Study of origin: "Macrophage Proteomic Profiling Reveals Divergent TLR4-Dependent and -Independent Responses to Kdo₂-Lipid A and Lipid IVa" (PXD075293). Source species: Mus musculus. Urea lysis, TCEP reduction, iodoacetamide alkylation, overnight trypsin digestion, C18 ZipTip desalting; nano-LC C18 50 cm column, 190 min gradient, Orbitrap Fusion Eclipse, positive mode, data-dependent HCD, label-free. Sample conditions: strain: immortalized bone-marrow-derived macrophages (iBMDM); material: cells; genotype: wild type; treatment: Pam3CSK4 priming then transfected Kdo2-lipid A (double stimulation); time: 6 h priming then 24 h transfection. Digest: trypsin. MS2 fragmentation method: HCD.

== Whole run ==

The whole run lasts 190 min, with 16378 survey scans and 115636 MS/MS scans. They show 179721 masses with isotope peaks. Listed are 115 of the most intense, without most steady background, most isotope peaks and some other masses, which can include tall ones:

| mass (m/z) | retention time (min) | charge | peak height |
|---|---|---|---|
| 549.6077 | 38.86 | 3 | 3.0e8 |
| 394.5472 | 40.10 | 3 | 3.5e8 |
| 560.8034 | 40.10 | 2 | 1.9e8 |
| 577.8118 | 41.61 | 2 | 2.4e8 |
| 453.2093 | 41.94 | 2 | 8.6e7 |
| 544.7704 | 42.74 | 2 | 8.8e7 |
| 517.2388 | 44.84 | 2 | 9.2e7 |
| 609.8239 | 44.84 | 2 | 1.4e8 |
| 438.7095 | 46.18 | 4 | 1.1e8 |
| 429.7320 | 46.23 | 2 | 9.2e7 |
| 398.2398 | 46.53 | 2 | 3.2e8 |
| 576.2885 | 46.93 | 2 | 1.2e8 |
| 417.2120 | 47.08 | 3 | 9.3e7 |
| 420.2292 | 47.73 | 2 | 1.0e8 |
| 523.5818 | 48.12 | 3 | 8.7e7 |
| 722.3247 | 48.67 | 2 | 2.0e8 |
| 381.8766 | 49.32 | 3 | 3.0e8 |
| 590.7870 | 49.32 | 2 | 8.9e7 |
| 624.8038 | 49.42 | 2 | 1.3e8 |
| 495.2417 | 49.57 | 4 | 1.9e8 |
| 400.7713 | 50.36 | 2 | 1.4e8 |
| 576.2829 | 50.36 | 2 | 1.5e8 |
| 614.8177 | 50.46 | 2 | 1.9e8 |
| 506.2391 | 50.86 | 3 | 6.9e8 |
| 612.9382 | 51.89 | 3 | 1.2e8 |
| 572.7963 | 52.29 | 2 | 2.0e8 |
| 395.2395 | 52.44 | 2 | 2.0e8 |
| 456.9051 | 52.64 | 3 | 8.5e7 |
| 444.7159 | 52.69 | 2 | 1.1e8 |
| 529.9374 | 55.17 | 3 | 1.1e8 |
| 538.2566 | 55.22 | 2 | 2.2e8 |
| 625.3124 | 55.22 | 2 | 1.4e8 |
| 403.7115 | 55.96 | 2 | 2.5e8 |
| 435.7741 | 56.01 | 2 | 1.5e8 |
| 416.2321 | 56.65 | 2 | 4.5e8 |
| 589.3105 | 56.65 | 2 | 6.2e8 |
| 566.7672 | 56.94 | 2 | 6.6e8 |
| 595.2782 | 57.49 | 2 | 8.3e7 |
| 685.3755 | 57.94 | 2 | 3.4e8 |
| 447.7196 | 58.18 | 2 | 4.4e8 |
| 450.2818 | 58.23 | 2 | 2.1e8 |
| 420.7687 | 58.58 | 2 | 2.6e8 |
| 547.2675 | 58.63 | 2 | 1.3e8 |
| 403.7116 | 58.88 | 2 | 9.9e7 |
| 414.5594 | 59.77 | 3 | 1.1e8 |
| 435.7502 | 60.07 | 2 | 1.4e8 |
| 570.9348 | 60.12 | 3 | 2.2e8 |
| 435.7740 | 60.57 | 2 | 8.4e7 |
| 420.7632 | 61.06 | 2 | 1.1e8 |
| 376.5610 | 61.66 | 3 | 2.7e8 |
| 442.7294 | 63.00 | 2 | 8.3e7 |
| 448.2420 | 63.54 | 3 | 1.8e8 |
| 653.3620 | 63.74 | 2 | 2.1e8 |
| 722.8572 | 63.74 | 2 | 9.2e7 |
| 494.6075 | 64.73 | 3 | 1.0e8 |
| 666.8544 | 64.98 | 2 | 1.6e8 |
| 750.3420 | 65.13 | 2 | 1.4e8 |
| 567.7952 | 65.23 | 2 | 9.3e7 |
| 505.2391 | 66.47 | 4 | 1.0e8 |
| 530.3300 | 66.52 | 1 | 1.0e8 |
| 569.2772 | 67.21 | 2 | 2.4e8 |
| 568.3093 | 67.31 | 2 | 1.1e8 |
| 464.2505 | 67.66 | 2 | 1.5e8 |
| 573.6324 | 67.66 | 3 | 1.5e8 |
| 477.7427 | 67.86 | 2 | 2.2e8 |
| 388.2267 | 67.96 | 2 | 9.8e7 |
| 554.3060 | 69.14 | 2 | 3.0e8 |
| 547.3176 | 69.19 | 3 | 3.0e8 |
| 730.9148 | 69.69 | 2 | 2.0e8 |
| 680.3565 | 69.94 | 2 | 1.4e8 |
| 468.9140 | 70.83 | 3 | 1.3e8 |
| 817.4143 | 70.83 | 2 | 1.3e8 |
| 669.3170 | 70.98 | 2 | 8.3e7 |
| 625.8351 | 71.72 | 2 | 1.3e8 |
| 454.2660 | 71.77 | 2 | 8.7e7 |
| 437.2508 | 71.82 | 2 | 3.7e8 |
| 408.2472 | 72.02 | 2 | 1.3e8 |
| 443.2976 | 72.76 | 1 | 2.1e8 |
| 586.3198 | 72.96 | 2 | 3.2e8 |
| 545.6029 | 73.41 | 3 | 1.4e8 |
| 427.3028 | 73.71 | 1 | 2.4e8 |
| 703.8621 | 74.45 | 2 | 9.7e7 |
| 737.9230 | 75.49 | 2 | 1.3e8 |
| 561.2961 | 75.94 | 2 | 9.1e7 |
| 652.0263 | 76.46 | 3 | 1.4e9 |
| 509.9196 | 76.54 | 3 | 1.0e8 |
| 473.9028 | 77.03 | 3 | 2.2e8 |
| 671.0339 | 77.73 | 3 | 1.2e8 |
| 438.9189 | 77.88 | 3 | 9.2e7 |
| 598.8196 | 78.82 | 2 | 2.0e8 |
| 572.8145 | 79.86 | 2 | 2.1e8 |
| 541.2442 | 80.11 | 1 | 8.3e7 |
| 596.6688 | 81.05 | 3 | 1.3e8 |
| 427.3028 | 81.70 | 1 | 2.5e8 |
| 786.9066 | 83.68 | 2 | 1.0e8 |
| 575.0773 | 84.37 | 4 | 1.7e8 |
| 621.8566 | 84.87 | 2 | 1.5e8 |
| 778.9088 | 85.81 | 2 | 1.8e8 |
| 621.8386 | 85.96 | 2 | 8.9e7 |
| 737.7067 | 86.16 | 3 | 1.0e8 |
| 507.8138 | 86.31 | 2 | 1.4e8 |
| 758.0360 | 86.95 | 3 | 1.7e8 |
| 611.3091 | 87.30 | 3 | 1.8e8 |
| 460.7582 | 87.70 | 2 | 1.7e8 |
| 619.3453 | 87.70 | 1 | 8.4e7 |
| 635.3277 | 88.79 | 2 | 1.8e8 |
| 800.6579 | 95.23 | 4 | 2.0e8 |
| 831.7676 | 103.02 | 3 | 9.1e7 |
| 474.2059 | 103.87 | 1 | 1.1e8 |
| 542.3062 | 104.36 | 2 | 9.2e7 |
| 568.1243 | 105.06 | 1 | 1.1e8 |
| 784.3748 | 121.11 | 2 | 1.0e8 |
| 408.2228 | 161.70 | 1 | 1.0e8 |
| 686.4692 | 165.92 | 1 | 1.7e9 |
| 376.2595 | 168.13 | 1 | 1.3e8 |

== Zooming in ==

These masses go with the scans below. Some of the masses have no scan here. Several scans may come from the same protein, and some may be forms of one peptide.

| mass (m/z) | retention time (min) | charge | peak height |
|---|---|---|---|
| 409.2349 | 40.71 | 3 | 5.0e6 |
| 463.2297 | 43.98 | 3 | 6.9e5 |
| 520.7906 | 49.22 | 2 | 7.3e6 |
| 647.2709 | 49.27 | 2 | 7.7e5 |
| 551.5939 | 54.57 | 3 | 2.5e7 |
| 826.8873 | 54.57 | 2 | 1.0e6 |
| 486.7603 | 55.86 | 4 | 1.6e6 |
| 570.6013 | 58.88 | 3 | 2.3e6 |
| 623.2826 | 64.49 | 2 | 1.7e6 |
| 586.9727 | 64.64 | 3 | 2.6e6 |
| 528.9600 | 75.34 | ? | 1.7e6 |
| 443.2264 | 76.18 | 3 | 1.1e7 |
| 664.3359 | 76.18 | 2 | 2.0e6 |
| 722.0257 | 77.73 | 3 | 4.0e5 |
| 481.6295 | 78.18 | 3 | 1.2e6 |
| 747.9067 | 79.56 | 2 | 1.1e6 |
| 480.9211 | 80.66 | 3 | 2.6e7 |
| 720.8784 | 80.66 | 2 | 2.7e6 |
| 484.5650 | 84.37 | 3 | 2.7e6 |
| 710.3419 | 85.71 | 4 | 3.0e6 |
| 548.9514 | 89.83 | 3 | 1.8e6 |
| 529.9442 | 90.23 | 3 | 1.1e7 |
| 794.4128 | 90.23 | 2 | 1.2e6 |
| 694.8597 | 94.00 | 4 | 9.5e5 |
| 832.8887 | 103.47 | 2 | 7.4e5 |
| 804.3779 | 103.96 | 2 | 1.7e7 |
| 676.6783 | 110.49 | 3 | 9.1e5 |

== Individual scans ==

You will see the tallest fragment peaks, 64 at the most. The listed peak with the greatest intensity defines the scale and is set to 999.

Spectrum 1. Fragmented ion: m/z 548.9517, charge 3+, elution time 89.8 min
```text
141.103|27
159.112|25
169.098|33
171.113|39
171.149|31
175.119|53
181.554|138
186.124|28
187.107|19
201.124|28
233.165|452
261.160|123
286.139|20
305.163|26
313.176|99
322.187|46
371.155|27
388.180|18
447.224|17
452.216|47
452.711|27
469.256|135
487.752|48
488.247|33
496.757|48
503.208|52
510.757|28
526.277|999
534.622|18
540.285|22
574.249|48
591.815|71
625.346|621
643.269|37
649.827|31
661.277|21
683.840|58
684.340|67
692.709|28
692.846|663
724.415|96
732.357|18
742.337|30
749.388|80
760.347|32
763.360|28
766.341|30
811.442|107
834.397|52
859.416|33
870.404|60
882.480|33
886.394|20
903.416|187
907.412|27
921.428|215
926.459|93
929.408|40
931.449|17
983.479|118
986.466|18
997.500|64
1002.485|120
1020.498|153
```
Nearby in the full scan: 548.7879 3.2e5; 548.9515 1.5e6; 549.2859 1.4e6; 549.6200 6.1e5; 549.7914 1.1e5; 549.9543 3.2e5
Peak annotations: 175.119 y1 +R, 322.187 y2 +F, 469.256 y3 +F, 526.277 y4 +G, 625.346 y5 +V, 313.176 y5++, 724.415 y6 +V, 811.442 y7 +S, 882.480 y8 +A, 997.500 y9 +D, 591.815 y10++ +K(+57.02), 692.846 y12++ +SD, 749.388 y13++ +I, 261.160 b2 +FI, 763.360 b6, 834.397 b7 +A, 921.428 b8 +S, 1020.498 b9 +V, 510.757 b9++, 305.163 y2-NH3, 683.840 y12-H2O++, 684.340 y12-NH3++, 903.416 b8-H2O, 452.216 b8-H2O++, 1002.485 b9-H2O, 233.165 a2, 159.112 internal SV-CO, 169.098 internal SV-H2O, 187.107 internal SV, 201.124 internal IS, 388.180 internal SDK(+57.02), 503.208 internal SDK(+57.02)D
Likeliest peptide: FISDK(+57.02)DASVVGFFR, probability 85%
Source protein: Protein disulfide-isomerase A3 (Pdia3, P27773)

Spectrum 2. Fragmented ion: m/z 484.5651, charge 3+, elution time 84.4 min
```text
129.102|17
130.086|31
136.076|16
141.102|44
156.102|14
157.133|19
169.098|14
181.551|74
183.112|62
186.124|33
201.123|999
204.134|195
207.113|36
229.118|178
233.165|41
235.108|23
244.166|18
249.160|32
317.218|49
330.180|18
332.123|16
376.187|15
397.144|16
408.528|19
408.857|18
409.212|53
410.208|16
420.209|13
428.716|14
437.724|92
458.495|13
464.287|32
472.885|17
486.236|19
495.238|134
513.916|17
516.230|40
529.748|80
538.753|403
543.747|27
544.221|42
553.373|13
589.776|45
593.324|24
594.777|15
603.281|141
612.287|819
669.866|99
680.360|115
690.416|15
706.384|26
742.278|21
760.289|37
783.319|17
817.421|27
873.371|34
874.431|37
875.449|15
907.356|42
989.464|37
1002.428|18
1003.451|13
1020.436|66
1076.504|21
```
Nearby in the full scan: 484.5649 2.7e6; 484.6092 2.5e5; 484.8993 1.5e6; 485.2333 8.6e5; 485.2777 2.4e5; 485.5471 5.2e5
Peak annotations: none
Likeliest peptide: none found

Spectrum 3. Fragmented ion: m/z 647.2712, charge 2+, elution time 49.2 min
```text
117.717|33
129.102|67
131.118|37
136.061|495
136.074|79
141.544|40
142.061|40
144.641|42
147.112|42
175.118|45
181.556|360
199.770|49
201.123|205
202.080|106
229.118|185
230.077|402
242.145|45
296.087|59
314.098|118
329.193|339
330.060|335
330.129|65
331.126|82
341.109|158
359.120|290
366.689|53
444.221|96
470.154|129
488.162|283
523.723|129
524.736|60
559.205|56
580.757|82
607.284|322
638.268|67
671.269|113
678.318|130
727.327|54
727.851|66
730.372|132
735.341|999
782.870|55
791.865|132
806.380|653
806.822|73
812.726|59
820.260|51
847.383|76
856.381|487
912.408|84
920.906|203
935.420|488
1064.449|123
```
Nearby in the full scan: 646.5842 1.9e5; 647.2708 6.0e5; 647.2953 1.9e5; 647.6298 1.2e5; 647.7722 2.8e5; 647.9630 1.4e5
Peak annotations: 175.118 y1 +R, 329.193 y3 +GP, 444.221 y4 +D, 607.284 y5 +Y, 678.318 y6 +A, 735.341 y7 +G, 806.380 y8 +A, 935.420 y9 +E, 230.077 b2 +(+57.02)-DG, 359.120 b3 +E, 488.162 b4 +E, 559.205 b5 +A, 341.109 b3-H2O, 470.154 b4-H2O, 202.080 a2, 331.126 a3, 638.268 precursor-H2O++, 330.129 internal EEA, 136.074 imm Y
Likeliest peptide: (+57.02)-DGEEAGAYDGPR, probability 35% or D(+57.02)GEEAGAYDGPR, probability 30%
These differ only in where the modification sits.
Source protein: Protein disulfide-isomerase A3 (Pdia3, P27773), if the peptide is right

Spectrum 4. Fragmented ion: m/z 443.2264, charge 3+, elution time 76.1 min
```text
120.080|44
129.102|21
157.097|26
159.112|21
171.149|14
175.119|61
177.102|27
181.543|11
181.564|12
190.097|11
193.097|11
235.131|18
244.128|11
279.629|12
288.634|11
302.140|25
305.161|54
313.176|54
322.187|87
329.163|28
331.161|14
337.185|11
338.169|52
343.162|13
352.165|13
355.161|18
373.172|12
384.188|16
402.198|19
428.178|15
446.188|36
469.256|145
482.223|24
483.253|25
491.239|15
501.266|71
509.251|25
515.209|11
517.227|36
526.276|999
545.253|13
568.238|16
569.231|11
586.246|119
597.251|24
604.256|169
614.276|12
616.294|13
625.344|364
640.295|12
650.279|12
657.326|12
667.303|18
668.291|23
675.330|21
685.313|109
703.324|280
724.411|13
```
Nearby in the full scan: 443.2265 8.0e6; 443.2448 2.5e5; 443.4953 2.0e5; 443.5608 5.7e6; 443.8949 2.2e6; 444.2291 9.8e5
Relative to scan 1, the neutral mass is about 317.18 Da lighter. Shared peaks include scan 1's y1, y2, y3, y4, y5, y5++ and y6. Shifted by that mass, divided by the ion's charge: that scan's b6 to 446.188 (b4 here), b7 to 517.227 (b5 here), b8 to 604.256 (b6 here), b9 to 703.324 (b7 here), b9++ to 352.165 (b7++ here).
Peak annotations: 175.119 y1 +R, 322.187 y2 +F, 469.256 y3 +F, 235.131 y3++, 526.276 y4 +G, 625.344 y5 +V, 313.176 y5++, 724.411 y6 +V, 331.161 b3 +SDK, 446.188 b4 +D, 517.227 b5 +A, 604.256 b6 +S, 703.324 b7 +V, 352.165 b7++, 305.161 y2-NH3, 509.251 y4-NH3, 428.178 b4-H2O, 586.246 b6-H2O, 685.313 b7-H2O, 343.162 b7-H2O++, 675.330 a7, 129.102 internal VG-CO, 157.097 internal VG, 244.128 internal DK, 373.172 internal DASV, 402.198 internal KDAS, 120.080 imm F
Likeliest peptide: SDKDASVVGFFR, probability 99%
Source protein: Protein disulfide-isomerase A3 (Pdia3, P27773)

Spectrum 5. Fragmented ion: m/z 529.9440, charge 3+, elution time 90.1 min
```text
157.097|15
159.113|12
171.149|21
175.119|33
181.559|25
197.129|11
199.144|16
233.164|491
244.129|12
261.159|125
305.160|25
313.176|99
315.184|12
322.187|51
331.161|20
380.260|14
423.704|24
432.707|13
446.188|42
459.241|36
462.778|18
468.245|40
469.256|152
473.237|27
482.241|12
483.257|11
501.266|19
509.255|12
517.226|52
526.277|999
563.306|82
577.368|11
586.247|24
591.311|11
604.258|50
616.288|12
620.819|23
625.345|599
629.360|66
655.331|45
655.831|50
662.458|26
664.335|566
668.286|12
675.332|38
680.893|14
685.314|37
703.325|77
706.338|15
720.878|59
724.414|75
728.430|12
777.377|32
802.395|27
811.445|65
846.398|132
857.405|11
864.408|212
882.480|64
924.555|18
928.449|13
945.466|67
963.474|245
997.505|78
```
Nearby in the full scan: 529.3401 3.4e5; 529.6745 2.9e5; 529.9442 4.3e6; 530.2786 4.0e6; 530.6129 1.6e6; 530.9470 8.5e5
Relative to scan 1, the neutral mass is about 57.02 Da lighter. Shared peaks include that scan's y3, y4, y5, y5++, y6, y7, y8 and y9. Moved by the same mass, divided by the ion's charge: scan 1's b6 to 706.338, b7 to 777.377, b8 to 864.408, b9 to 963.474, b9++ to 482.241.
Peak annotations: 175.119 y1 +R, 322.187 y2 +F, 469.256 y3 +F, 526.277 y4 +G, 625.345 y5 +V, 313.176 y5++, 724.414 y6 +V, 811.445 y7 +S, 882.480 y8 +A, 997.505 y9 +D, 563.306 y10++ +K, 620.819 y11++ +D, 664.335 y12++ +S, 720.878 y13++ +I, 261.159 b2 +FI, 591.311 b5 +SDK, 706.338 b6 +D, 777.377 b7 +A, 864.408 b8 +S, 432.707 b8++, 963.474 b9 +V, 482.241 b9++, 305.160 y2-NH3, 509.255 y4-NH3, 655.331 y12-H2O++, 846.398 b8-H2O, 423.704 b8-H2O++, 945.466 b9-H2O, 473.237 b9-H2O++, 233.164 a2, 157.097 internal VG, 171.149 internal VV-CO, 199.144 internal VV, 244.129 internal DK, 331.161 internal SDK, 446.188 internal SDKD, 655.831 y12-H2O++ isotope
Likeliest peptide: FISDKDASVVGFFR, probability 99%
Source protein: Protein disulfide-isomerase A3 (Pdia3, P27773)
Probably co-isolated: LKLPPIPVVPVSAQK/3 at m/z 529.34, with 629.360 y6, 662.458 b6, 728.430 y7, 924.555 y9

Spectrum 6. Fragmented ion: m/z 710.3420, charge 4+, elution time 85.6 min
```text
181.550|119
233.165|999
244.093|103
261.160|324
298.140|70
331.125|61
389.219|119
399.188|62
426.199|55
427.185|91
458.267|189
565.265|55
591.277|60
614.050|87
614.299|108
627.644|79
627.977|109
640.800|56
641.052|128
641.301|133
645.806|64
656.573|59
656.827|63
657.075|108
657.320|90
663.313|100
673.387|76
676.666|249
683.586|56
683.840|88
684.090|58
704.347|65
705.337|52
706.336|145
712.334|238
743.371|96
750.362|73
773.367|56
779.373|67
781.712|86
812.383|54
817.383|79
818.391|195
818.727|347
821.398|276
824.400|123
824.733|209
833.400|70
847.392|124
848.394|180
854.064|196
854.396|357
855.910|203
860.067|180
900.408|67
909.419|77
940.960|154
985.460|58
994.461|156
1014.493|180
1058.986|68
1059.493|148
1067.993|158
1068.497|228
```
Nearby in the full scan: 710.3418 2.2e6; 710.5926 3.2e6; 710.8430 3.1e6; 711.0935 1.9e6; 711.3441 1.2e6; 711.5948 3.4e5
Peak annotations: 673.387 y6, 458.267 y8++ +NK, 704.347 y12++, 909.419 y15++ +C(+57.02)P(+15.99)H, 994.461 y17++ +GL, 663.313 y17+++, 1067.993 y18++ +F, 712.334 y18+++, 817.383 y21+++ +DSI, 860.067 y22+++ +Q, 261.160 b2 +FI, 389.219 b3 +Q, 591.277 b5 +DS, 900.408 y15-H2O++, 985.460 y17-H2O++, 1058.986 y18-H2O++, 1059.493 y18-NH3++, 233.165 a2, 331.125 internal QDS, 1068.497 y18++ isotope
Likeliest peptide: FIQDSIFGLC(+57.02)P(+15.99)HM(+15.99)TEDNKDLIQGK, probability 20% or FIQDSIFGLC(+57.02)PH(+15.99)M(+15.99)TEDNKDLIQGK, probability 15%
These differ only in where the modification sits.
Source protein: Protein disulfide-isomerase A3 (Pdia3, P27773), if the peptide is right

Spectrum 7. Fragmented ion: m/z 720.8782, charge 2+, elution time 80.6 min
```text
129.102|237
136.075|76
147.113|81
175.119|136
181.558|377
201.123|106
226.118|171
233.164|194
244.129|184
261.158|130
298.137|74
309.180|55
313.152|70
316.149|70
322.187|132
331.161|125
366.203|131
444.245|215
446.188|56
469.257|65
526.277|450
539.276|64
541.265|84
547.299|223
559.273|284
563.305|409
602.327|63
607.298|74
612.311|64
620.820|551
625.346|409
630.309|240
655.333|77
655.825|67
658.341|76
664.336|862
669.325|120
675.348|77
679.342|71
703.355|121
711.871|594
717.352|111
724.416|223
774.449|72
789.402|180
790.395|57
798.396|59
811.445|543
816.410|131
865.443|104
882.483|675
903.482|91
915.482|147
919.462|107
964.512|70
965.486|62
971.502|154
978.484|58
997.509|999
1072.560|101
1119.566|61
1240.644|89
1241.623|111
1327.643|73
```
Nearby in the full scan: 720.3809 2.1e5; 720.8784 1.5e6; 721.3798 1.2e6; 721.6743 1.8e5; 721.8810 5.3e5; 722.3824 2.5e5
Against scan 4, the neutral mass is about 113.08 Da heavier. The peaks in common include that scan's y1, y2, y3, y4, y5 and y6. Shifted by that mass: that scan's b3 to 444.245 (b4 here), b4 to 559.273 (b5 here), b5 to 630.309 (b6 here), b7 to 816.410 (b8 here).
Peak annotations: 175.119 y1 +R, 322.187 y2 +F, 469.257 y3 +F, 526.277 y4 +G, 625.346 y5 +V, 724.416 y6 +V, 811.445 y7 +S, 882.483 y8 +A, 997.509 y9 +D, 563.305 y10++ +K, 620.820 y11++ +D, 664.336 y12++ +S, 201.123 b2 +IS, 316.149 b3 +D, 444.245 b4 +K, 559.273 b5 +D, 630.309 b6 +A, 816.410 b8 +SV, 915.482 b9 +V, 1119.566 b11 +GF, 655.333 y12-H2O++, 655.825 y12-NH3++, 298.137 b3-H2O, 541.265 b5-H2O, 798.396 b8-H2O, 711.871 precursor-H2O++, 244.129 internal DK, 313.152 internal SDK-H2O, 331.161 internal SDK, 446.188 internal SDKD
Likeliest peptide: ISDKDASVVGFFR, probability 99%
Source protein: Protein disulfide-isomerase A3 (Pdia3, P27773)

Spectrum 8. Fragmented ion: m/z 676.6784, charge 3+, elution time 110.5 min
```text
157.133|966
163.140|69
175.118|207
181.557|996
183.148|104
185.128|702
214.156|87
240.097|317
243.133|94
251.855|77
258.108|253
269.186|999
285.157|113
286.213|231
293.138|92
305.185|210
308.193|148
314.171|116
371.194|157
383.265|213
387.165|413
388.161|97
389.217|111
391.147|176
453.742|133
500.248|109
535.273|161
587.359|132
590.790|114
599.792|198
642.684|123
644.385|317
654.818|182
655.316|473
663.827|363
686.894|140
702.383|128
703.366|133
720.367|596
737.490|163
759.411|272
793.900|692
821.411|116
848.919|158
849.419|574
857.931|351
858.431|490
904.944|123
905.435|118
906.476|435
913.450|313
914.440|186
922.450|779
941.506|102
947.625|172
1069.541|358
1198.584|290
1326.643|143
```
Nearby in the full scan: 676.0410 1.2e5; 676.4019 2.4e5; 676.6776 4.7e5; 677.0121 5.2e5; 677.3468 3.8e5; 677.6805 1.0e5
Peak annotations: 175.118 y1 +R, 587.359 y4 +NLK(+57.02), 644.385 y5 +G, 759.411 y6 +D, 906.476 y7 +F, 453.742 y7++, 1069.541 y8 +Y, 535.273 y8++, 1198.584 y9 +E, 599.792 y9++, 1326.643 y10 +Q, 663.827 y10++, 720.367 y11++ +L, 793.900 y12++ +F, 857.931 y13++ +Q, 922.450 y14++ +E, 185.128 b2 +AL, 314.171 b3 +E, 702.383 b6 +QFL, 590.790 y9-H2O++, 654.818 y10-H2O++, 655.316 y10-NH3++, 848.919 y13-H2O++, 849.419 y13-NH3++, 913.450 y14-H2O++, 157.133 a2, 240.097 internal EQ-H2O, 243.133 internal LE, 258.108 internal EQ, 285.157 internal GNL, 371.194 internal LEQ, 389.217 internal QFL, 858.431 y13++ isotope
Likeliest peptide: ALEQFLQEYFDGNLK(+57.02)R, probability 65%
Source protein: Protein disulfide-isomerase A3 (Pdia3, P27773), if the peptide is right

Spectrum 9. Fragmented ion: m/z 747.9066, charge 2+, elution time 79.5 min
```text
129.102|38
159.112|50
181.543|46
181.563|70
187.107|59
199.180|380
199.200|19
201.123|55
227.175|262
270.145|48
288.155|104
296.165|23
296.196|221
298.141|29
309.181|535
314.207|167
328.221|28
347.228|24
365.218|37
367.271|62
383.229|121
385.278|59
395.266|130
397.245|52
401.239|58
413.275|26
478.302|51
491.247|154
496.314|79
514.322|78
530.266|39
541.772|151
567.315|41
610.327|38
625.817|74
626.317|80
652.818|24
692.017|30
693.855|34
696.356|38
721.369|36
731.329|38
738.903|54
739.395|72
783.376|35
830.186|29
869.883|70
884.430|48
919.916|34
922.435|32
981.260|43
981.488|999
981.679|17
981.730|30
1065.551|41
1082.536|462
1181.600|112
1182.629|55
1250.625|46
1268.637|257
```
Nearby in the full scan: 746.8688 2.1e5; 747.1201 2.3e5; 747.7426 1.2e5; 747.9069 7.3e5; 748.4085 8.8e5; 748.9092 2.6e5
Peak annotations: 347.228 y3 +SIK, 567.315 y5 +GY, 696.356 y6 +E, 884.430 y8 +TS, 981.488 y9 +P, 491.247 y9++, 1082.536 y10 +T, 541.772 y10++, 1181.600 y11 +V, 1268.637 y12 +S, 227.175 b2 +LL, 314.207 b3 +S, 413.275 b4 +V, 514.322 b5 +T, 129.102 y1-H2O, 1250.625 y12-H2O, 625.817 y12-H2O++, 296.196 b3-H2O, 395.266 b4-H2O, 496.314 b5-H2O, 199.180 a2, 385.278 a4, 738.903 precursor-H2O++, 739.395 precursor-NH3++, 159.112 internal SV-CO, 187.107 internal SV, 201.123 internal LS, 270.145 internal SVT-H2O, 288.155 internal SVT, 401.239 internal LSVT, 626.317 y12-H2O++ isotope
Likeliest peptide: LLSVTPTSEGYSIK, probability 99%
Source protein: Adipose-secreted signaling protein (Adissp, Q9D1K7)

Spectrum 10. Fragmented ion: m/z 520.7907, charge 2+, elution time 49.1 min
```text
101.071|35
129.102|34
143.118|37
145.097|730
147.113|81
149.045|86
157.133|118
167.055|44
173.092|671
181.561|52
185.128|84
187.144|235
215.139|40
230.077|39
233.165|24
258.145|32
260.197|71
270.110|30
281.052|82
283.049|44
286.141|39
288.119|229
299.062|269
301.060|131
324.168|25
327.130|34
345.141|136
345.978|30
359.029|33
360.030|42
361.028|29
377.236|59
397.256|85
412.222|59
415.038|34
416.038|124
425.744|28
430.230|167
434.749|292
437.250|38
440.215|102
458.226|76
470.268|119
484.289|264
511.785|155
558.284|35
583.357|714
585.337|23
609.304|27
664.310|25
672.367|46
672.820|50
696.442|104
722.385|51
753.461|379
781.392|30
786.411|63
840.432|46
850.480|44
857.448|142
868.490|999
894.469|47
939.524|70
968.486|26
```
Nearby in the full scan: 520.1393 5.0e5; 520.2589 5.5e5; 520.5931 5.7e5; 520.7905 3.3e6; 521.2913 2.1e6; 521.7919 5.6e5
Peak annotations: 147.113 y1 +K, 260.197 y2 +L, 397.256 y3 +H, 484.289 y4 +S, 583.357 y5 +V, 696.442 y6 +I, 753.461 y7 +G, 377.236 y7++, 868.490 y8 +D, 434.749 y8++, 939.524 y9 +A, 470.268 y9++, 173.092 b2 +TA, 288.119 b3 +D, 345.141 b4 +G, 458.226 b5 +I, 781.392 b8 +VSH, 894.469 b9 +L, 129.102 y1-H2O, 850.480 y8-H2O, 425.744 y8-H2O++, 270.110 b3-H2O, 327.130 b4-H2O, 440.215 b5-H2O, 145.097 a2, 430.230 a5, 511.785 precursor-H2O++, 286.141 internal DGI, 324.168 internal VSH, 437.250 internal IVSH
Likeliest peptide: TADGIVSHLK, probability 99%
Source protein: Protein disulfide-isomerase A3 (Pdia3, P27773)

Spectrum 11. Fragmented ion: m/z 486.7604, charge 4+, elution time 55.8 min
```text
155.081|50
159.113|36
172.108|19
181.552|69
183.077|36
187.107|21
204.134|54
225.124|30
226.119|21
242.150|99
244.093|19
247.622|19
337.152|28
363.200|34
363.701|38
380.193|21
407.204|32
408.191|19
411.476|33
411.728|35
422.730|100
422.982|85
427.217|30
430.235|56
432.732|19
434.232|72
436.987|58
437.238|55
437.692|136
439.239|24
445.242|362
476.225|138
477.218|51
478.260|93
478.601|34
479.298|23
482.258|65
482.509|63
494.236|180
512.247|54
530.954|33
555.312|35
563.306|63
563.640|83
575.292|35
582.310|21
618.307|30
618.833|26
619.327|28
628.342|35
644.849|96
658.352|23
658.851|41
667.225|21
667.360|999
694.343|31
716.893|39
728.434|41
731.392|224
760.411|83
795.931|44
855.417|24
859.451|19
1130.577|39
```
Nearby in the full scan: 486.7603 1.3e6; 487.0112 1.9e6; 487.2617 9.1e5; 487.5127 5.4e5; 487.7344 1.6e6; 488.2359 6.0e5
Peak annotations: 204.134 y1 +K(+57.02), 479.298 y3 +FK, 618.833 y9++, 667.360 y10++ +P, 445.242 y10+++, 716.893 y11++ +V, 478.260 y11+++, 760.411 y12++ +S, 795.931 y13++ +A, 530.954 y13+++, 563.306 y14+++ +P, 422.730 y14++++, 582.310 y15+++ +G, 436.987 y15++++, 512.247 b6, 187.107 y1-NH3, 658.352 y10-H2O++, 658.851 y10-NH3++, 183.077 b2-NH3, 337.152 b4-NH3, 407.204 b5-H2O, 408.191 b5-NH3, 494.236 b6-H2O, 172.108 a2, 482.258 precursor-H2O++++, 155.081 internal GP, 226.119 internal AGP, 422.982 y14++++ isotope, 437.238 y15++++ isotope, 482.509 precursor-H2O++++ isotope, 563.640 y14+++ isotope
Likeliest peptide: QAGPASVPLRTEEEFKK(+57.02), probability 60% or QAGPASVPLRTEEEFK(+57.02)K, probability 10%
These differ only in where the modification sits.
Source protein: Protein disulfide-isomerase A3 (Pdia3, P27773), if the peptide is right

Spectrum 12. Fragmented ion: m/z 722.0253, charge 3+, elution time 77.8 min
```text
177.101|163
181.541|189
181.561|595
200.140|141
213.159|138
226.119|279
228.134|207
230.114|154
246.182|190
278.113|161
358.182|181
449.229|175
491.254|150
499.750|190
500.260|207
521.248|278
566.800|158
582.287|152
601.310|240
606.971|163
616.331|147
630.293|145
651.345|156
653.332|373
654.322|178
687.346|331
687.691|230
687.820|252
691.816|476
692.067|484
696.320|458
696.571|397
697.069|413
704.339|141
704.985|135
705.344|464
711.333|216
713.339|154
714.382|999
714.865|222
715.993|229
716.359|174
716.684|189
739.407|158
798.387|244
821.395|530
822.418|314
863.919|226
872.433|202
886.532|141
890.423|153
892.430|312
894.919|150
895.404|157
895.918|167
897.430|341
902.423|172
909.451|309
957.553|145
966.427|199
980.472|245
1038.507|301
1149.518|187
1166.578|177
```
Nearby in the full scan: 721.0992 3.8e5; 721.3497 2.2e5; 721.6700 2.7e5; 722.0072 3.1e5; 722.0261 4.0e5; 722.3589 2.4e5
Peak annotations: 246.182 y2 +VK, 909.451 y8, 1038.507 y9 +E, 1166.578 y10 +Q, 651.345 b6, 798.387 b7 +M(+15.99), 449.229 b8++ +V, 499.750 b9++ +T, 892.430 y8-NH3, 980.472 b9-H2O, 716.359 precursor-NH3+++
Likeliest peptide: LHDSVVM(+15.99)VTQESDNSFLVK, probability 90%
Source protein: Adipose-secreted signaling protein (Adissp, Q9D1K7)

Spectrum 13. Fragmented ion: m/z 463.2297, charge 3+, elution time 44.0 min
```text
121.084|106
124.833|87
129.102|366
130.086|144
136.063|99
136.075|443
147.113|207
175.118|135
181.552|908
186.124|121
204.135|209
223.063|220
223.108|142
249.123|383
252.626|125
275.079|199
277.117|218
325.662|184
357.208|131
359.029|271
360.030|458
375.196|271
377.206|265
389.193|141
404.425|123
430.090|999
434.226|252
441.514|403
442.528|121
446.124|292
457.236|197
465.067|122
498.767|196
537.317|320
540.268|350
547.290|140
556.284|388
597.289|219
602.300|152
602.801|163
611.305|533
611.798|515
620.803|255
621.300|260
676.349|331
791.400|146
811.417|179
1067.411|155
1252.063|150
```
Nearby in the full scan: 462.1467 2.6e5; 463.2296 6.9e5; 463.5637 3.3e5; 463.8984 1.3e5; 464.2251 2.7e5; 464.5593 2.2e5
Peak annotations: 147.113 y1 +K, 377.206 y3 +TE, 540.268 y4 +Y, 611.305 y5 +A, 811.417 y7 +TV, 498.767 y8++ +K(+57.02), 556.284 y9++ +D, 620.803 y10++ +E, 277.117 b2 +FE, 389.193 b6++, 621.300 b10++, 129.102 y1-H2O, 130.086 y1-NH3, 547.290 y9-H2O++, 611.798 y10-H2O++, 249.123 a2, 136.075 imm Y
Likeliest peptide: FEDK(+57.02)TVAYTEK, probability 65% or FED(+57.02)KTVAYTEK, probability 5%
These differ only in where the modification sits.
Source protein: Protein disulfide-isomerase A3 (Pdia3, P27773), if the peptide is right

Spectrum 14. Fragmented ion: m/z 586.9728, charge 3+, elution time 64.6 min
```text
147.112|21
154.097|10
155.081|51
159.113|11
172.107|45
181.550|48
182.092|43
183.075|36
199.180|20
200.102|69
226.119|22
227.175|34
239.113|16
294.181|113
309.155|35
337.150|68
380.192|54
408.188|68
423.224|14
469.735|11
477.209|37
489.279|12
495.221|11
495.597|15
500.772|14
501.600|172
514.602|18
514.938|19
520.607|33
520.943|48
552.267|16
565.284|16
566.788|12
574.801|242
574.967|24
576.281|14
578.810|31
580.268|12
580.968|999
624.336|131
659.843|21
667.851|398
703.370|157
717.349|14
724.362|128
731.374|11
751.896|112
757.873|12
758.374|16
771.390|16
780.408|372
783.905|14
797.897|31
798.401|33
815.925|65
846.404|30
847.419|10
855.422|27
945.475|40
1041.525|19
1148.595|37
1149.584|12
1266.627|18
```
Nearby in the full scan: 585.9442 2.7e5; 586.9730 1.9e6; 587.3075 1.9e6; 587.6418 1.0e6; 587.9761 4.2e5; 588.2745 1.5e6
Peak annotations: 147.112 y1 +K, 294.181 y2 +F, 423.224 y3 +E, 552.267 y4 +E, 469.735 y7++ +RTE, 1148.595 y9 +PL, 574.801 y9++, 624.336 y10++ +V, 667.851 y11++ +S, 703.370 y12++ +A, 751.896 y13++ +P, 501.600 y13+++, 780.408 y14++ +G, 520.607 y14+++, 815.925 y15++ +A, 200.102 b2 +QA, 489.279 b10++, 182.092 b2-H2O, 183.075 b2-NH3, 239.113 b3-H2O, 337.150 b4-NH3, 408.188 b5-NH3, 495.221 b6-NH3, 659.843 b13-H2O++, 724.362 b14-H2O++, 797.897 b15-H2O++, 172.107 a2, 580.968 precursor-H2O+++, 155.081 internal GP, 226.119 internal AGP, 520.943 y14+++ isotope, 798.401 b15-H2O++ isotope
Likeliest peptide: QAGPASVPLRTEEEFK, probability 99%
Source protein: Protein disulfide-isomerase A3 (Pdia3, P27773)

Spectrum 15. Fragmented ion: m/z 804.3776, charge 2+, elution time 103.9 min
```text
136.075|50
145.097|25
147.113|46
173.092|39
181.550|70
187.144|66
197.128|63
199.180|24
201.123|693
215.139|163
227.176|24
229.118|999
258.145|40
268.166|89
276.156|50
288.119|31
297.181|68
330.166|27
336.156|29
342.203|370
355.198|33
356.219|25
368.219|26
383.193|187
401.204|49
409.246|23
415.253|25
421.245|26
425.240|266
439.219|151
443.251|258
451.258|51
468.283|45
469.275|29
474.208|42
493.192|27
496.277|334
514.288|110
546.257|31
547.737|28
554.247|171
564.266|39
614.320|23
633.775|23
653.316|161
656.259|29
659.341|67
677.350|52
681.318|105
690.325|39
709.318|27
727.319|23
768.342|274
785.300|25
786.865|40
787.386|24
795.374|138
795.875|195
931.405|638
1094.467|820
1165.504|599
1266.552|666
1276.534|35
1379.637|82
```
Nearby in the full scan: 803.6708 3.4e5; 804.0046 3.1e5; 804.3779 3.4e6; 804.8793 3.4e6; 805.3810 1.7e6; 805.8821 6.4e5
Peak annotations: 147.113 y1 +K, 276.156 y2 +E, 439.219 y3 +Y, 554.247 y4 +D, 653.316 y5 +V, 768.342 y6 +D, 931.405 y7 +Y, 1094.467 y8 +Y, 547.737 y8++, 1165.504 y9 +A, 1266.552 y10 +T, 633.775 y10++, 1379.637 y11 +L, 690.325 y11++, 229.118 b2 +DL, 342.203 b3 +L, 443.251 b4 +T, 514.288 b5 +A, 677.350 b6 +Y, 258.145 y2-H2O, 681.318 y11-H2O++, 425.240 b4-H2O, 496.277 b5-H2O, 659.341 b6-H2O, 201.123 a2, 415.253 a4, 795.374 precursor-H2O++, 145.097 internal TA-CO, 173.092 internal TA, 187.144 internal LT-CO, 197.128 internal LT-H2O, 199.180 internal LL-CO, 215.139 internal LT, 227.176 internal LL, 336.156 internal TAY, 493.192 internal YDVD, 136.075 imm Y, 795.875 precursor-H2O++ isotope
Likeliest peptide: DLLTAYYDVDYEK, probability 99%
Source protein: Protein disulfide-isomerase A3 (Pdia3, P27773)

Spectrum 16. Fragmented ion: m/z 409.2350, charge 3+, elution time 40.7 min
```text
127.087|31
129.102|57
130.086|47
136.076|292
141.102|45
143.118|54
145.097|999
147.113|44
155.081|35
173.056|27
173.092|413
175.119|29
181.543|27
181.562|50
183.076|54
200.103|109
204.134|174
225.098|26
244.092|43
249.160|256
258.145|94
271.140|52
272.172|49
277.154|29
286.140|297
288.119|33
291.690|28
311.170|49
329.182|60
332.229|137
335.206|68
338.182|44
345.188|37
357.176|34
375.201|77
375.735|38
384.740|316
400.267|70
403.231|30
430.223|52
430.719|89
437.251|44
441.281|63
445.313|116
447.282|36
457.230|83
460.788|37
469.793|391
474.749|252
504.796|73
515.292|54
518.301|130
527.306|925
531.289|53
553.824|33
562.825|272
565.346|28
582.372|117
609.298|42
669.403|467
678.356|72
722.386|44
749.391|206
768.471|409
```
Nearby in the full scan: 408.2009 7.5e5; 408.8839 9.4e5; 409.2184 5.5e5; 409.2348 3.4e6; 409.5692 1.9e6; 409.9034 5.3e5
Relative to scan 10, the neutral mass is about 185.12 Da heavier. The peaks in common include scan 10's b2, b3 and y1. Moved by the same mass, divided by the ion's charge: scan 10's y2 to 445.313 (y3 here), y3 to 582.372 (y4 here), y4 to 669.403 (y5 here), y5 to 768.471 (y6 here), y7++ to 469.793 (y8++ here).
Peak annotations: 147.113 y1 +K, 332.229 y2 +K(+57.02), 445.313 y3 +L, 582.372 y4 +H, 291.690 y4++, 669.403 y5 +S, 335.206 y5++, 768.471 y6 +V, 384.740 y6++, 441.281 y7++ +I, 469.793 y8++ +G, 527.306 y9++ +D, 562.825 y10++ +A, 173.092 b2 +TA, 288.119 b3 +D, 129.102 y1-H2O, 130.086 y1-NH3, 565.346 y4-NH3, 375.735 y6-H2O++, 460.788 y8-H2O++, 518.301 y9-H2O++, 553.824 y10-H2O++, 155.081 b2-H2O, 531.289 b10-H2O++, 145.097 a2, 403.231 precursor-H2O+++, 173.056 internal DG, 225.098 internal SH, 244.092 internal ADG, 286.140 internal DGI, 338.182 internal SHL, 357.176 internal ADGI, 437.251 internal IVSH
Likeliest peptide: TADGIVSHLK(+57.02)K, probability 75%
Source protein: Protein disulfide-isomerase A3 (Pdia3, P27773), if the peptide is right

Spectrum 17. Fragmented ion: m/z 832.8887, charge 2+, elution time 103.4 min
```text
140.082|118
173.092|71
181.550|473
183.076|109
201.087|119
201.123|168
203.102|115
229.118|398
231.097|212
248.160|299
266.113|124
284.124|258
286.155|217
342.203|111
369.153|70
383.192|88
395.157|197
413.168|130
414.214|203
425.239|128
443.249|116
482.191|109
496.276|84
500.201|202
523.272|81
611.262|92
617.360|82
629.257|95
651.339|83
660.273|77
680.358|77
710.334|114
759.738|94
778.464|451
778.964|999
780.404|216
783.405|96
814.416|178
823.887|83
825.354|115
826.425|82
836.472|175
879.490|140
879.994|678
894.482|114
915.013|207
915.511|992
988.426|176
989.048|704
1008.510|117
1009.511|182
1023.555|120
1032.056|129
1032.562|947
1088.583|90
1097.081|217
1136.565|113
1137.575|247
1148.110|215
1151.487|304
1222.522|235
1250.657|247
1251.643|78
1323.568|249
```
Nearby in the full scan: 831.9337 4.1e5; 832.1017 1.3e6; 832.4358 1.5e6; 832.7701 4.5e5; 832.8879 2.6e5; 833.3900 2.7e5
Peak annotations: 611.262 y4, 710.334 y5 +V, 825.354 y6 +D, 988.426 y7 +Y, 1151.487 y8 +Y, 1222.522 y9 +A, 1323.568 y10 +T, 229.118 b2 +DL, 342.203 b3 +L, 443.249 b4 +T, 425.239 b4-H2O, 496.276 b5-H2O, 201.123 a2, 823.887 precursor-H2O++
Likeliest peptide: DLLTAYYDVDYE(+57.02)K, probability 40% or DLLTAYYDVD(+57.02)YEK, probability 30%
These differ only in where the modification sits.
Source protein: Protein disulfide-isomerase A3 (Pdia3, P27773), if the peptide is right

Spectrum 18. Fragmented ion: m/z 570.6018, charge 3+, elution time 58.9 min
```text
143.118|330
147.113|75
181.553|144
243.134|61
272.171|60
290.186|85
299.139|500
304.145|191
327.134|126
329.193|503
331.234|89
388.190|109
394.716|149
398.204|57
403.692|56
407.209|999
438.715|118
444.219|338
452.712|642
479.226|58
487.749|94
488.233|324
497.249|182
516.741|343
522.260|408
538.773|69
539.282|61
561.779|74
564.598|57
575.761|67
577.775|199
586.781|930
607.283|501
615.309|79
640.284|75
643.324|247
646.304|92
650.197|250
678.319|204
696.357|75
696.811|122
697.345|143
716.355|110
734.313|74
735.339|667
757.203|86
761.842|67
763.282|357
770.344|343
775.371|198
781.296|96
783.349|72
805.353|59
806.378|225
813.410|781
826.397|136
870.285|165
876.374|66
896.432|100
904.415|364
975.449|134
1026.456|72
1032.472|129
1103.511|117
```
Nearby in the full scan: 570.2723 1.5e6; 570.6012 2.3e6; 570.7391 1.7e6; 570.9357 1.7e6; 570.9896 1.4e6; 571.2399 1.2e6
Peak annotations: 272.171 y2 +PR, 329.193 y3 +G, 444.219 y4 +D, 607.283 y5 +Y, 304.145 y5++, 678.319 y6 +A, 735.339 y7 +G, 806.378 y8 +A, 403.692 y8++, 696.811 y13++, 770.344 y14++ +F, 775.371 b6, 388.190 b6++, 904.415 b7 +E, 452.712 b7++, 975.449 b8 +A, 488.233 b8++, 1032.472 b9 +G, 516.741 b9++, 1103.511 b10 +A, 479.226 b8-H2O++, 143.118 a1, 290.186 a2, 564.598 precursor-H2O+++
Likeliest peptide: (+57.02)-IFRDGEEAGAYDGPR, probability 60%
Source protein: Protein disulfide-isomerase A3 (Pdia3, P27773), if the peptide is right

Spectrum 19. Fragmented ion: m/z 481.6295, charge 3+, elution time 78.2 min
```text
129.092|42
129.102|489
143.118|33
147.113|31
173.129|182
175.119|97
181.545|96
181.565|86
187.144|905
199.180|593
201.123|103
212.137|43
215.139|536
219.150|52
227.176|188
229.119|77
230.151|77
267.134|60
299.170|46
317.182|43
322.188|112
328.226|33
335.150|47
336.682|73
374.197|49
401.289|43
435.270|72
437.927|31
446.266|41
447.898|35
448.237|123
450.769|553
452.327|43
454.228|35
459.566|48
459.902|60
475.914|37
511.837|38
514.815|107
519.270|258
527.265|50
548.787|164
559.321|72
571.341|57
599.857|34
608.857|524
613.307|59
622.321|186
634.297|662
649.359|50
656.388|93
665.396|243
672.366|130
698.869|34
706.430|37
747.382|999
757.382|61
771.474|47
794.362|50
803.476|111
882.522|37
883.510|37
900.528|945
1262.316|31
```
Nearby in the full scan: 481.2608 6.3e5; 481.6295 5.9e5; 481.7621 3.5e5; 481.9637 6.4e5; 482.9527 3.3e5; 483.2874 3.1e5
Peak annotations: 175.119 y1 +R, 401.289 y3 +LL, 706.430 y6 +GTF, 803.476 y7 +P, 900.528 y8 +P, 450.769 y8++, 514.815 y9++ +K, 608.857 y11++ +ST, 665.396 y12++ +L, 227.176 b2 +IL, 882.522 y8-H2O, 883.510 y8-NH3, 599.857 y11-H2O++, 656.388 y12-H2O++, 199.180 a2, 299.170 internal STK-H2O, 317.182 internal STK
Likeliest peptide: ILSTKPPGTFLLR, probability 99%
Source protein: Signal transducer and activator of transcription 3 (Stat3, P42227)

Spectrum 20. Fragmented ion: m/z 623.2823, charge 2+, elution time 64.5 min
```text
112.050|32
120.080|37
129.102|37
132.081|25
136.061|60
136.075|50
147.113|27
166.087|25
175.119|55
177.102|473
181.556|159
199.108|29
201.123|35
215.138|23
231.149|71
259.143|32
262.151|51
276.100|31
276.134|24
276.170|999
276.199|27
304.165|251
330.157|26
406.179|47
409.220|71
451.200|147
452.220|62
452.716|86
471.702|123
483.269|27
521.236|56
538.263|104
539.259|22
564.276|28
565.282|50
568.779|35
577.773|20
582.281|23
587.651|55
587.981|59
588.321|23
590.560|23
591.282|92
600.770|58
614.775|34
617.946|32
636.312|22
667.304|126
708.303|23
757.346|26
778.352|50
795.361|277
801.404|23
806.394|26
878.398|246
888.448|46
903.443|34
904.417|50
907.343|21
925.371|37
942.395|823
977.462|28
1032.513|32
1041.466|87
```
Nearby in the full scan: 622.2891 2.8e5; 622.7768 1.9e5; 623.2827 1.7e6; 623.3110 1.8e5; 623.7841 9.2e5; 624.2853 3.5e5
Peak annotations: 175.119 y1 +R, 262.151 y2 +S, 409.220 y3 +F, 538.263 y4 +E, 667.304 y5 +E, 795.361 y6 +Q, 942.395 y7 +M(+15.99), 471.702 y7++, 1041.466 y8 +V, 521.236 y8++, 304.165 b2 +(+57.02)-FV, 451.200 b3 +M(+15.99), 708.303 b5 +QE, 878.398 y7-CH4SO, 925.371 y7-NH3, 977.462 y8-CH4SO, 177.102 a1, 276.170 a2, 591.282 precursor-CH4SO++, 276.100 internal M(+15.99)Q, 120.080 imm F
Likeliest peptide: (+57.02)-FVM(+15.99)QEEFSR, probability 85%
Source protein: Protein disulfide-isomerase A3 (Pdia3, P27773)

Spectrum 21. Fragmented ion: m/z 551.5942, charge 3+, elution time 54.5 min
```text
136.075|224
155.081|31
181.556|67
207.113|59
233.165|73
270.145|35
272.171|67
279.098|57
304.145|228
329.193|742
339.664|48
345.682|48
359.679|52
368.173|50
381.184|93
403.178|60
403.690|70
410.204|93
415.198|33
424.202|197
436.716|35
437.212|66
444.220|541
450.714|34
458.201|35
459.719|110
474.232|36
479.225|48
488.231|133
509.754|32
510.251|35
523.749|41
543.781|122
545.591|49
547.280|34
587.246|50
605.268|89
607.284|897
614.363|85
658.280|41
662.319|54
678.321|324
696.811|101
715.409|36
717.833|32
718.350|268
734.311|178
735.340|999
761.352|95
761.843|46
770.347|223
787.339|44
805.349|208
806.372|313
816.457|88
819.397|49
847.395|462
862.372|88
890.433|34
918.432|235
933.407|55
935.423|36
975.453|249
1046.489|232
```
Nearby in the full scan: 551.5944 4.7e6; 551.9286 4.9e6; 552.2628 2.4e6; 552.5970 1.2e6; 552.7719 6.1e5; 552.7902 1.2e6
Peak annotations: 272.171 y2 +PR, 329.193 y3 +G, 444.220 y4 +D, 607.284 y5 +Y, 304.145 y5++, 678.321 y6 +A, 339.664 y6++, 735.340 y7 +G, 368.173 y7++, 806.372 y8 +A, 403.690 y8++, 935.423 y9 +E, 696.811 y13++, 770.347 y14++ +F, 718.350 b6, 359.679 b6++, 847.395 b7 +E, 424.202 b7++, 918.432 b8 +A, 459.719 b8++, 975.453 b9 +G, 488.231 b9++, 1046.489 b10 +A, 523.749 b10++, 415.198 b7-H2O++, 450.714 b8-H2O++, 479.225 b9-H2O++, 233.165 a2, 819.397 a7, 890.433 a8, 545.591 precursor-H2O+++, 155.081 internal GP, 279.098 internal YD, 458.201 internal RDGE, 136.075 imm Y
Likeliest peptide: IFRDGEEAGAYDGPR, probability 99%
Source protein: Protein disulfide-isomerase A3 (Pdia3, P27773)

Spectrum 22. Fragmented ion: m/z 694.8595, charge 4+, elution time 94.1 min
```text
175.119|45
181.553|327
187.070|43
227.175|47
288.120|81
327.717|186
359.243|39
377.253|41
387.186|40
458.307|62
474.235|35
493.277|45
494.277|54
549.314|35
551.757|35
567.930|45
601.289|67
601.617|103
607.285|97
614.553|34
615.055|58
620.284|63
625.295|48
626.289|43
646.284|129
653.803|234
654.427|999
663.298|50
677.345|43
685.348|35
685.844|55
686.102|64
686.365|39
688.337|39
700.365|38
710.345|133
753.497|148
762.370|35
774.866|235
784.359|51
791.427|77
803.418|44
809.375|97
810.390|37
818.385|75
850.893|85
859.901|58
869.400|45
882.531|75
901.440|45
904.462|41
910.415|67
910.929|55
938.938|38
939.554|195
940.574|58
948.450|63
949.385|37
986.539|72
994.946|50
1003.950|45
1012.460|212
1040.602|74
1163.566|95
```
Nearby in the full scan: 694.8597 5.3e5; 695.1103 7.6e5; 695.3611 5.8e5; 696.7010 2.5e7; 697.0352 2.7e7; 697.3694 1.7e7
Peak annotations: 175.119 y1 +R, 359.243 y3 +AI, 458.307 y4 +V, 654.427 y6 +PV, 327.717 y6++, 753.497 y7 +V, 377.253 y7++, 882.531 y8 +E, 939.554 y9 +G, 1040.602 y10 +T, 551.757 b9++, 625.295 b10++ +F, 653.803 b11++ +G, 710.345 b12++ +L, 774.866 b13++ +E, 818.385 b14++ +S, 1012.460 b18++, 1163.566 y22-NH3++, 809.375 b14-H2O++, 859.901 b15-H2O++, 910.415 b16-H2O++, 910.929 b16-NH3++, 938.938 b17-H2O++, 1003.950 b18-NH3++, 187.070 internal GE, 288.120 internal TGE, 387.186 internal GLES
Likeliest peptide: (+57.02)-KTFSHELSDFGLESTTGEVPVVAIR, probability 30% or K(+57.02)TFSHELSDFGLESTTGEVPVVAIR, probability 15% or KTFSH(+57.02)ELSDFGLESTTGEVPVVAIR, probability 15% or KTFSHE(+57.02)LSDFGLESTTGEVPVVAIR, probability 5%
These differ only in where the modification sits.
Source protein: Protein disulfide-isomerase A3 (Pdia3, P27773), if the peptide is right

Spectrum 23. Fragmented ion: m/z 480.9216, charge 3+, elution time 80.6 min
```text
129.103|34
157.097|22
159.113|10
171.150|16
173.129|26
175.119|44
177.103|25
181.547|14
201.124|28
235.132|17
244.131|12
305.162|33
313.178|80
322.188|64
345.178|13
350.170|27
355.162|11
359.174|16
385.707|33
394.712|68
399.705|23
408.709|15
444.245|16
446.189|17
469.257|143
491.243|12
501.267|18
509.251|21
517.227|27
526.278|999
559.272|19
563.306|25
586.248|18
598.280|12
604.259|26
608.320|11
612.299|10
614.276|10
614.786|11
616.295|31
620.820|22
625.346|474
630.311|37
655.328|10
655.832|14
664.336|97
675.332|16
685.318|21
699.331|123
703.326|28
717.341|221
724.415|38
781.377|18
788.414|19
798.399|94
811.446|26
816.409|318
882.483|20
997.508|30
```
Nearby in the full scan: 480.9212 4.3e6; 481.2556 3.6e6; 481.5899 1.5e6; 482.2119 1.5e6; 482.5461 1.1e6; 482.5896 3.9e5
Same neutral mass as scan 7, at another charge and at about the same time. The peaks in common include scan 7's y5, y6, y7, y8, y9, y10++, y11++ and y12++.
Peak annotations: 175.119 y1 +R, 322.188 y2 +F, 469.257 y3 +F, 235.132 y3++, 526.278 y4 +G, 625.346 y5 +V, 313.178 y5++, 724.415 y6 +V, 811.446 y7 +S, 882.483 y8 +A, 997.508 y9 +D, 563.306 y10++ +K, 620.820 y11++ +D, 664.336 y12++ +S, 201.124 b2 +IS, 444.245 b4 +DK, 559.272 b5 +D, 630.311 b6 +A, 717.341 b7 +S, 359.174 b7++, 816.409 b8 +V, 408.709 b8++, 305.162 y2-NH3, 509.251 y4-NH3, 608.320 y5-NH3, 655.328 y12-H2O++, 612.299 b6-H2O, 699.331 b7-H2O, 350.170 b7-H2O++, 798.399 b8-H2O, 399.705 b8-H2O++, 173.129 a2, 788.414 a8, 129.103 internal VG-CO, 157.097 internal VG, 244.131 internal DK, 446.189 internal SDKD, 655.832 y12-H2O++ isotope
Likeliest peptide: ISDKDASVVGFFR, probability 99%
Source protein: Protein disulfide-isomerase A3 (Pdia3, P27773)

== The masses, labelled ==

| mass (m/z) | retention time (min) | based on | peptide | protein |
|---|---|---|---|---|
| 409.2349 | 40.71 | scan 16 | TADGIVSHLK(+57.02)K (uncertain) | Pdia3, if the peptide is right |
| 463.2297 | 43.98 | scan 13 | FEDK(+57.02)TVAYTEK (uncertain) | Pdia3, if the peptide is right |
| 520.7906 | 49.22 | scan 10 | TADGIVSHLK | Pdia3 |
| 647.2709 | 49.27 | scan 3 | (+57.02)-DGEEAGAYDGPR (only a guess) | Pdia3, if the peptide is right |
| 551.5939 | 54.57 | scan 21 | IFRDGEEAGAYDGPR | Pdia3 |
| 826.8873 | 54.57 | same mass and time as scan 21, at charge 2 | IFRDGEEAGAYDGPR | Pdia3 |
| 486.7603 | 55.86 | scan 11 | QAGPASVPLRTEEEFKK(+57.02) (uncertain) | Pdia3, if the peptide is right |
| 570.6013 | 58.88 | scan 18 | (+57.02)-IFRDGEEAGAYDGPR (uncertain) | Pdia3, if the peptide is right |
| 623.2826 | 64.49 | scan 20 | (+57.02)-FVM(+15.99)QEEFSR | Pdia3 |
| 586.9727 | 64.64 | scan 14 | QAGPASVPLRTEEEFK | Pdia3 |
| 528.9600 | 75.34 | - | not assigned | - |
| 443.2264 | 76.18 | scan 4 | SDKDASVVGFFR | Pdia3 |
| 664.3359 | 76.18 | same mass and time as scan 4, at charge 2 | SDKDASVVGFFR | Pdia3 |
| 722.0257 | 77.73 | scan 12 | LHDSVVM(+15.99)VTQESDNSFLVK | Adissp |
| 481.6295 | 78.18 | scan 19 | ILSTKPPGTFLLR | Stat3 |
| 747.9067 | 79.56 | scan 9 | LLSVTPTSEGYSIK | Adissp |
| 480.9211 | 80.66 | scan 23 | ISDKDASVVGFFR | Pdia3 |
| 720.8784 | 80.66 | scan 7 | ISDKDASVVGFFR | Pdia3 |
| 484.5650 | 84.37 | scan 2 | not assigned | - |
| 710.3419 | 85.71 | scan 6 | FIQDSIFGLC(+57.02)P(+15.99)HM(+15.99)TEDNKDLIQGK (only a guess) | Pdia3, if the peptide is right |
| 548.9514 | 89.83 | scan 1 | FISDK(+57.02)DASVVGFFR | Pdia3 |
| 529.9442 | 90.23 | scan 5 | FISDKDASVVGFFR | Pdia3 |
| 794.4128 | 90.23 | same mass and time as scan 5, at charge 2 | FISDKDASVVGFFR | Pdia3 |
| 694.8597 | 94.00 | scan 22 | (+57.02)-KTFSHELSDFGLESTTGEVPVVAIR (only a guess) | Pdia3, if the peptide is right |
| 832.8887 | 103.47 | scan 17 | DLLTAYYDVDYE(+57.02)K (only a guess) | Pdia3, if the peptide is right |
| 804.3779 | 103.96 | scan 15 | DLLTAYYDVDYEK | Pdia3 |
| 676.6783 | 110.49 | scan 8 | ALEQFLQEYFDGNLK(+57.02)R (uncertain) | Pdia3, if the peptide is right |

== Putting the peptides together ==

- Scans 1, 4, 5, 7, 10, 14, 15, 20, 21 and 23: 8 peptides of Protein disulfide-isomerase A3 (Pdia3, P27773). These scans cover residues 105-129, 131-146, 148-161, 259-271 and 336-344 of its 505 residues. Scans 3, 6, 8, 11, 13, 16, 17, 18 and 22 may belong here too.
- Scans 9 and 12: 2 peptides of Adipose-secreted signaling protein (Adissp, Q9D1K7). These scans cover residues 36-54 and 92-105 of its 174 residues.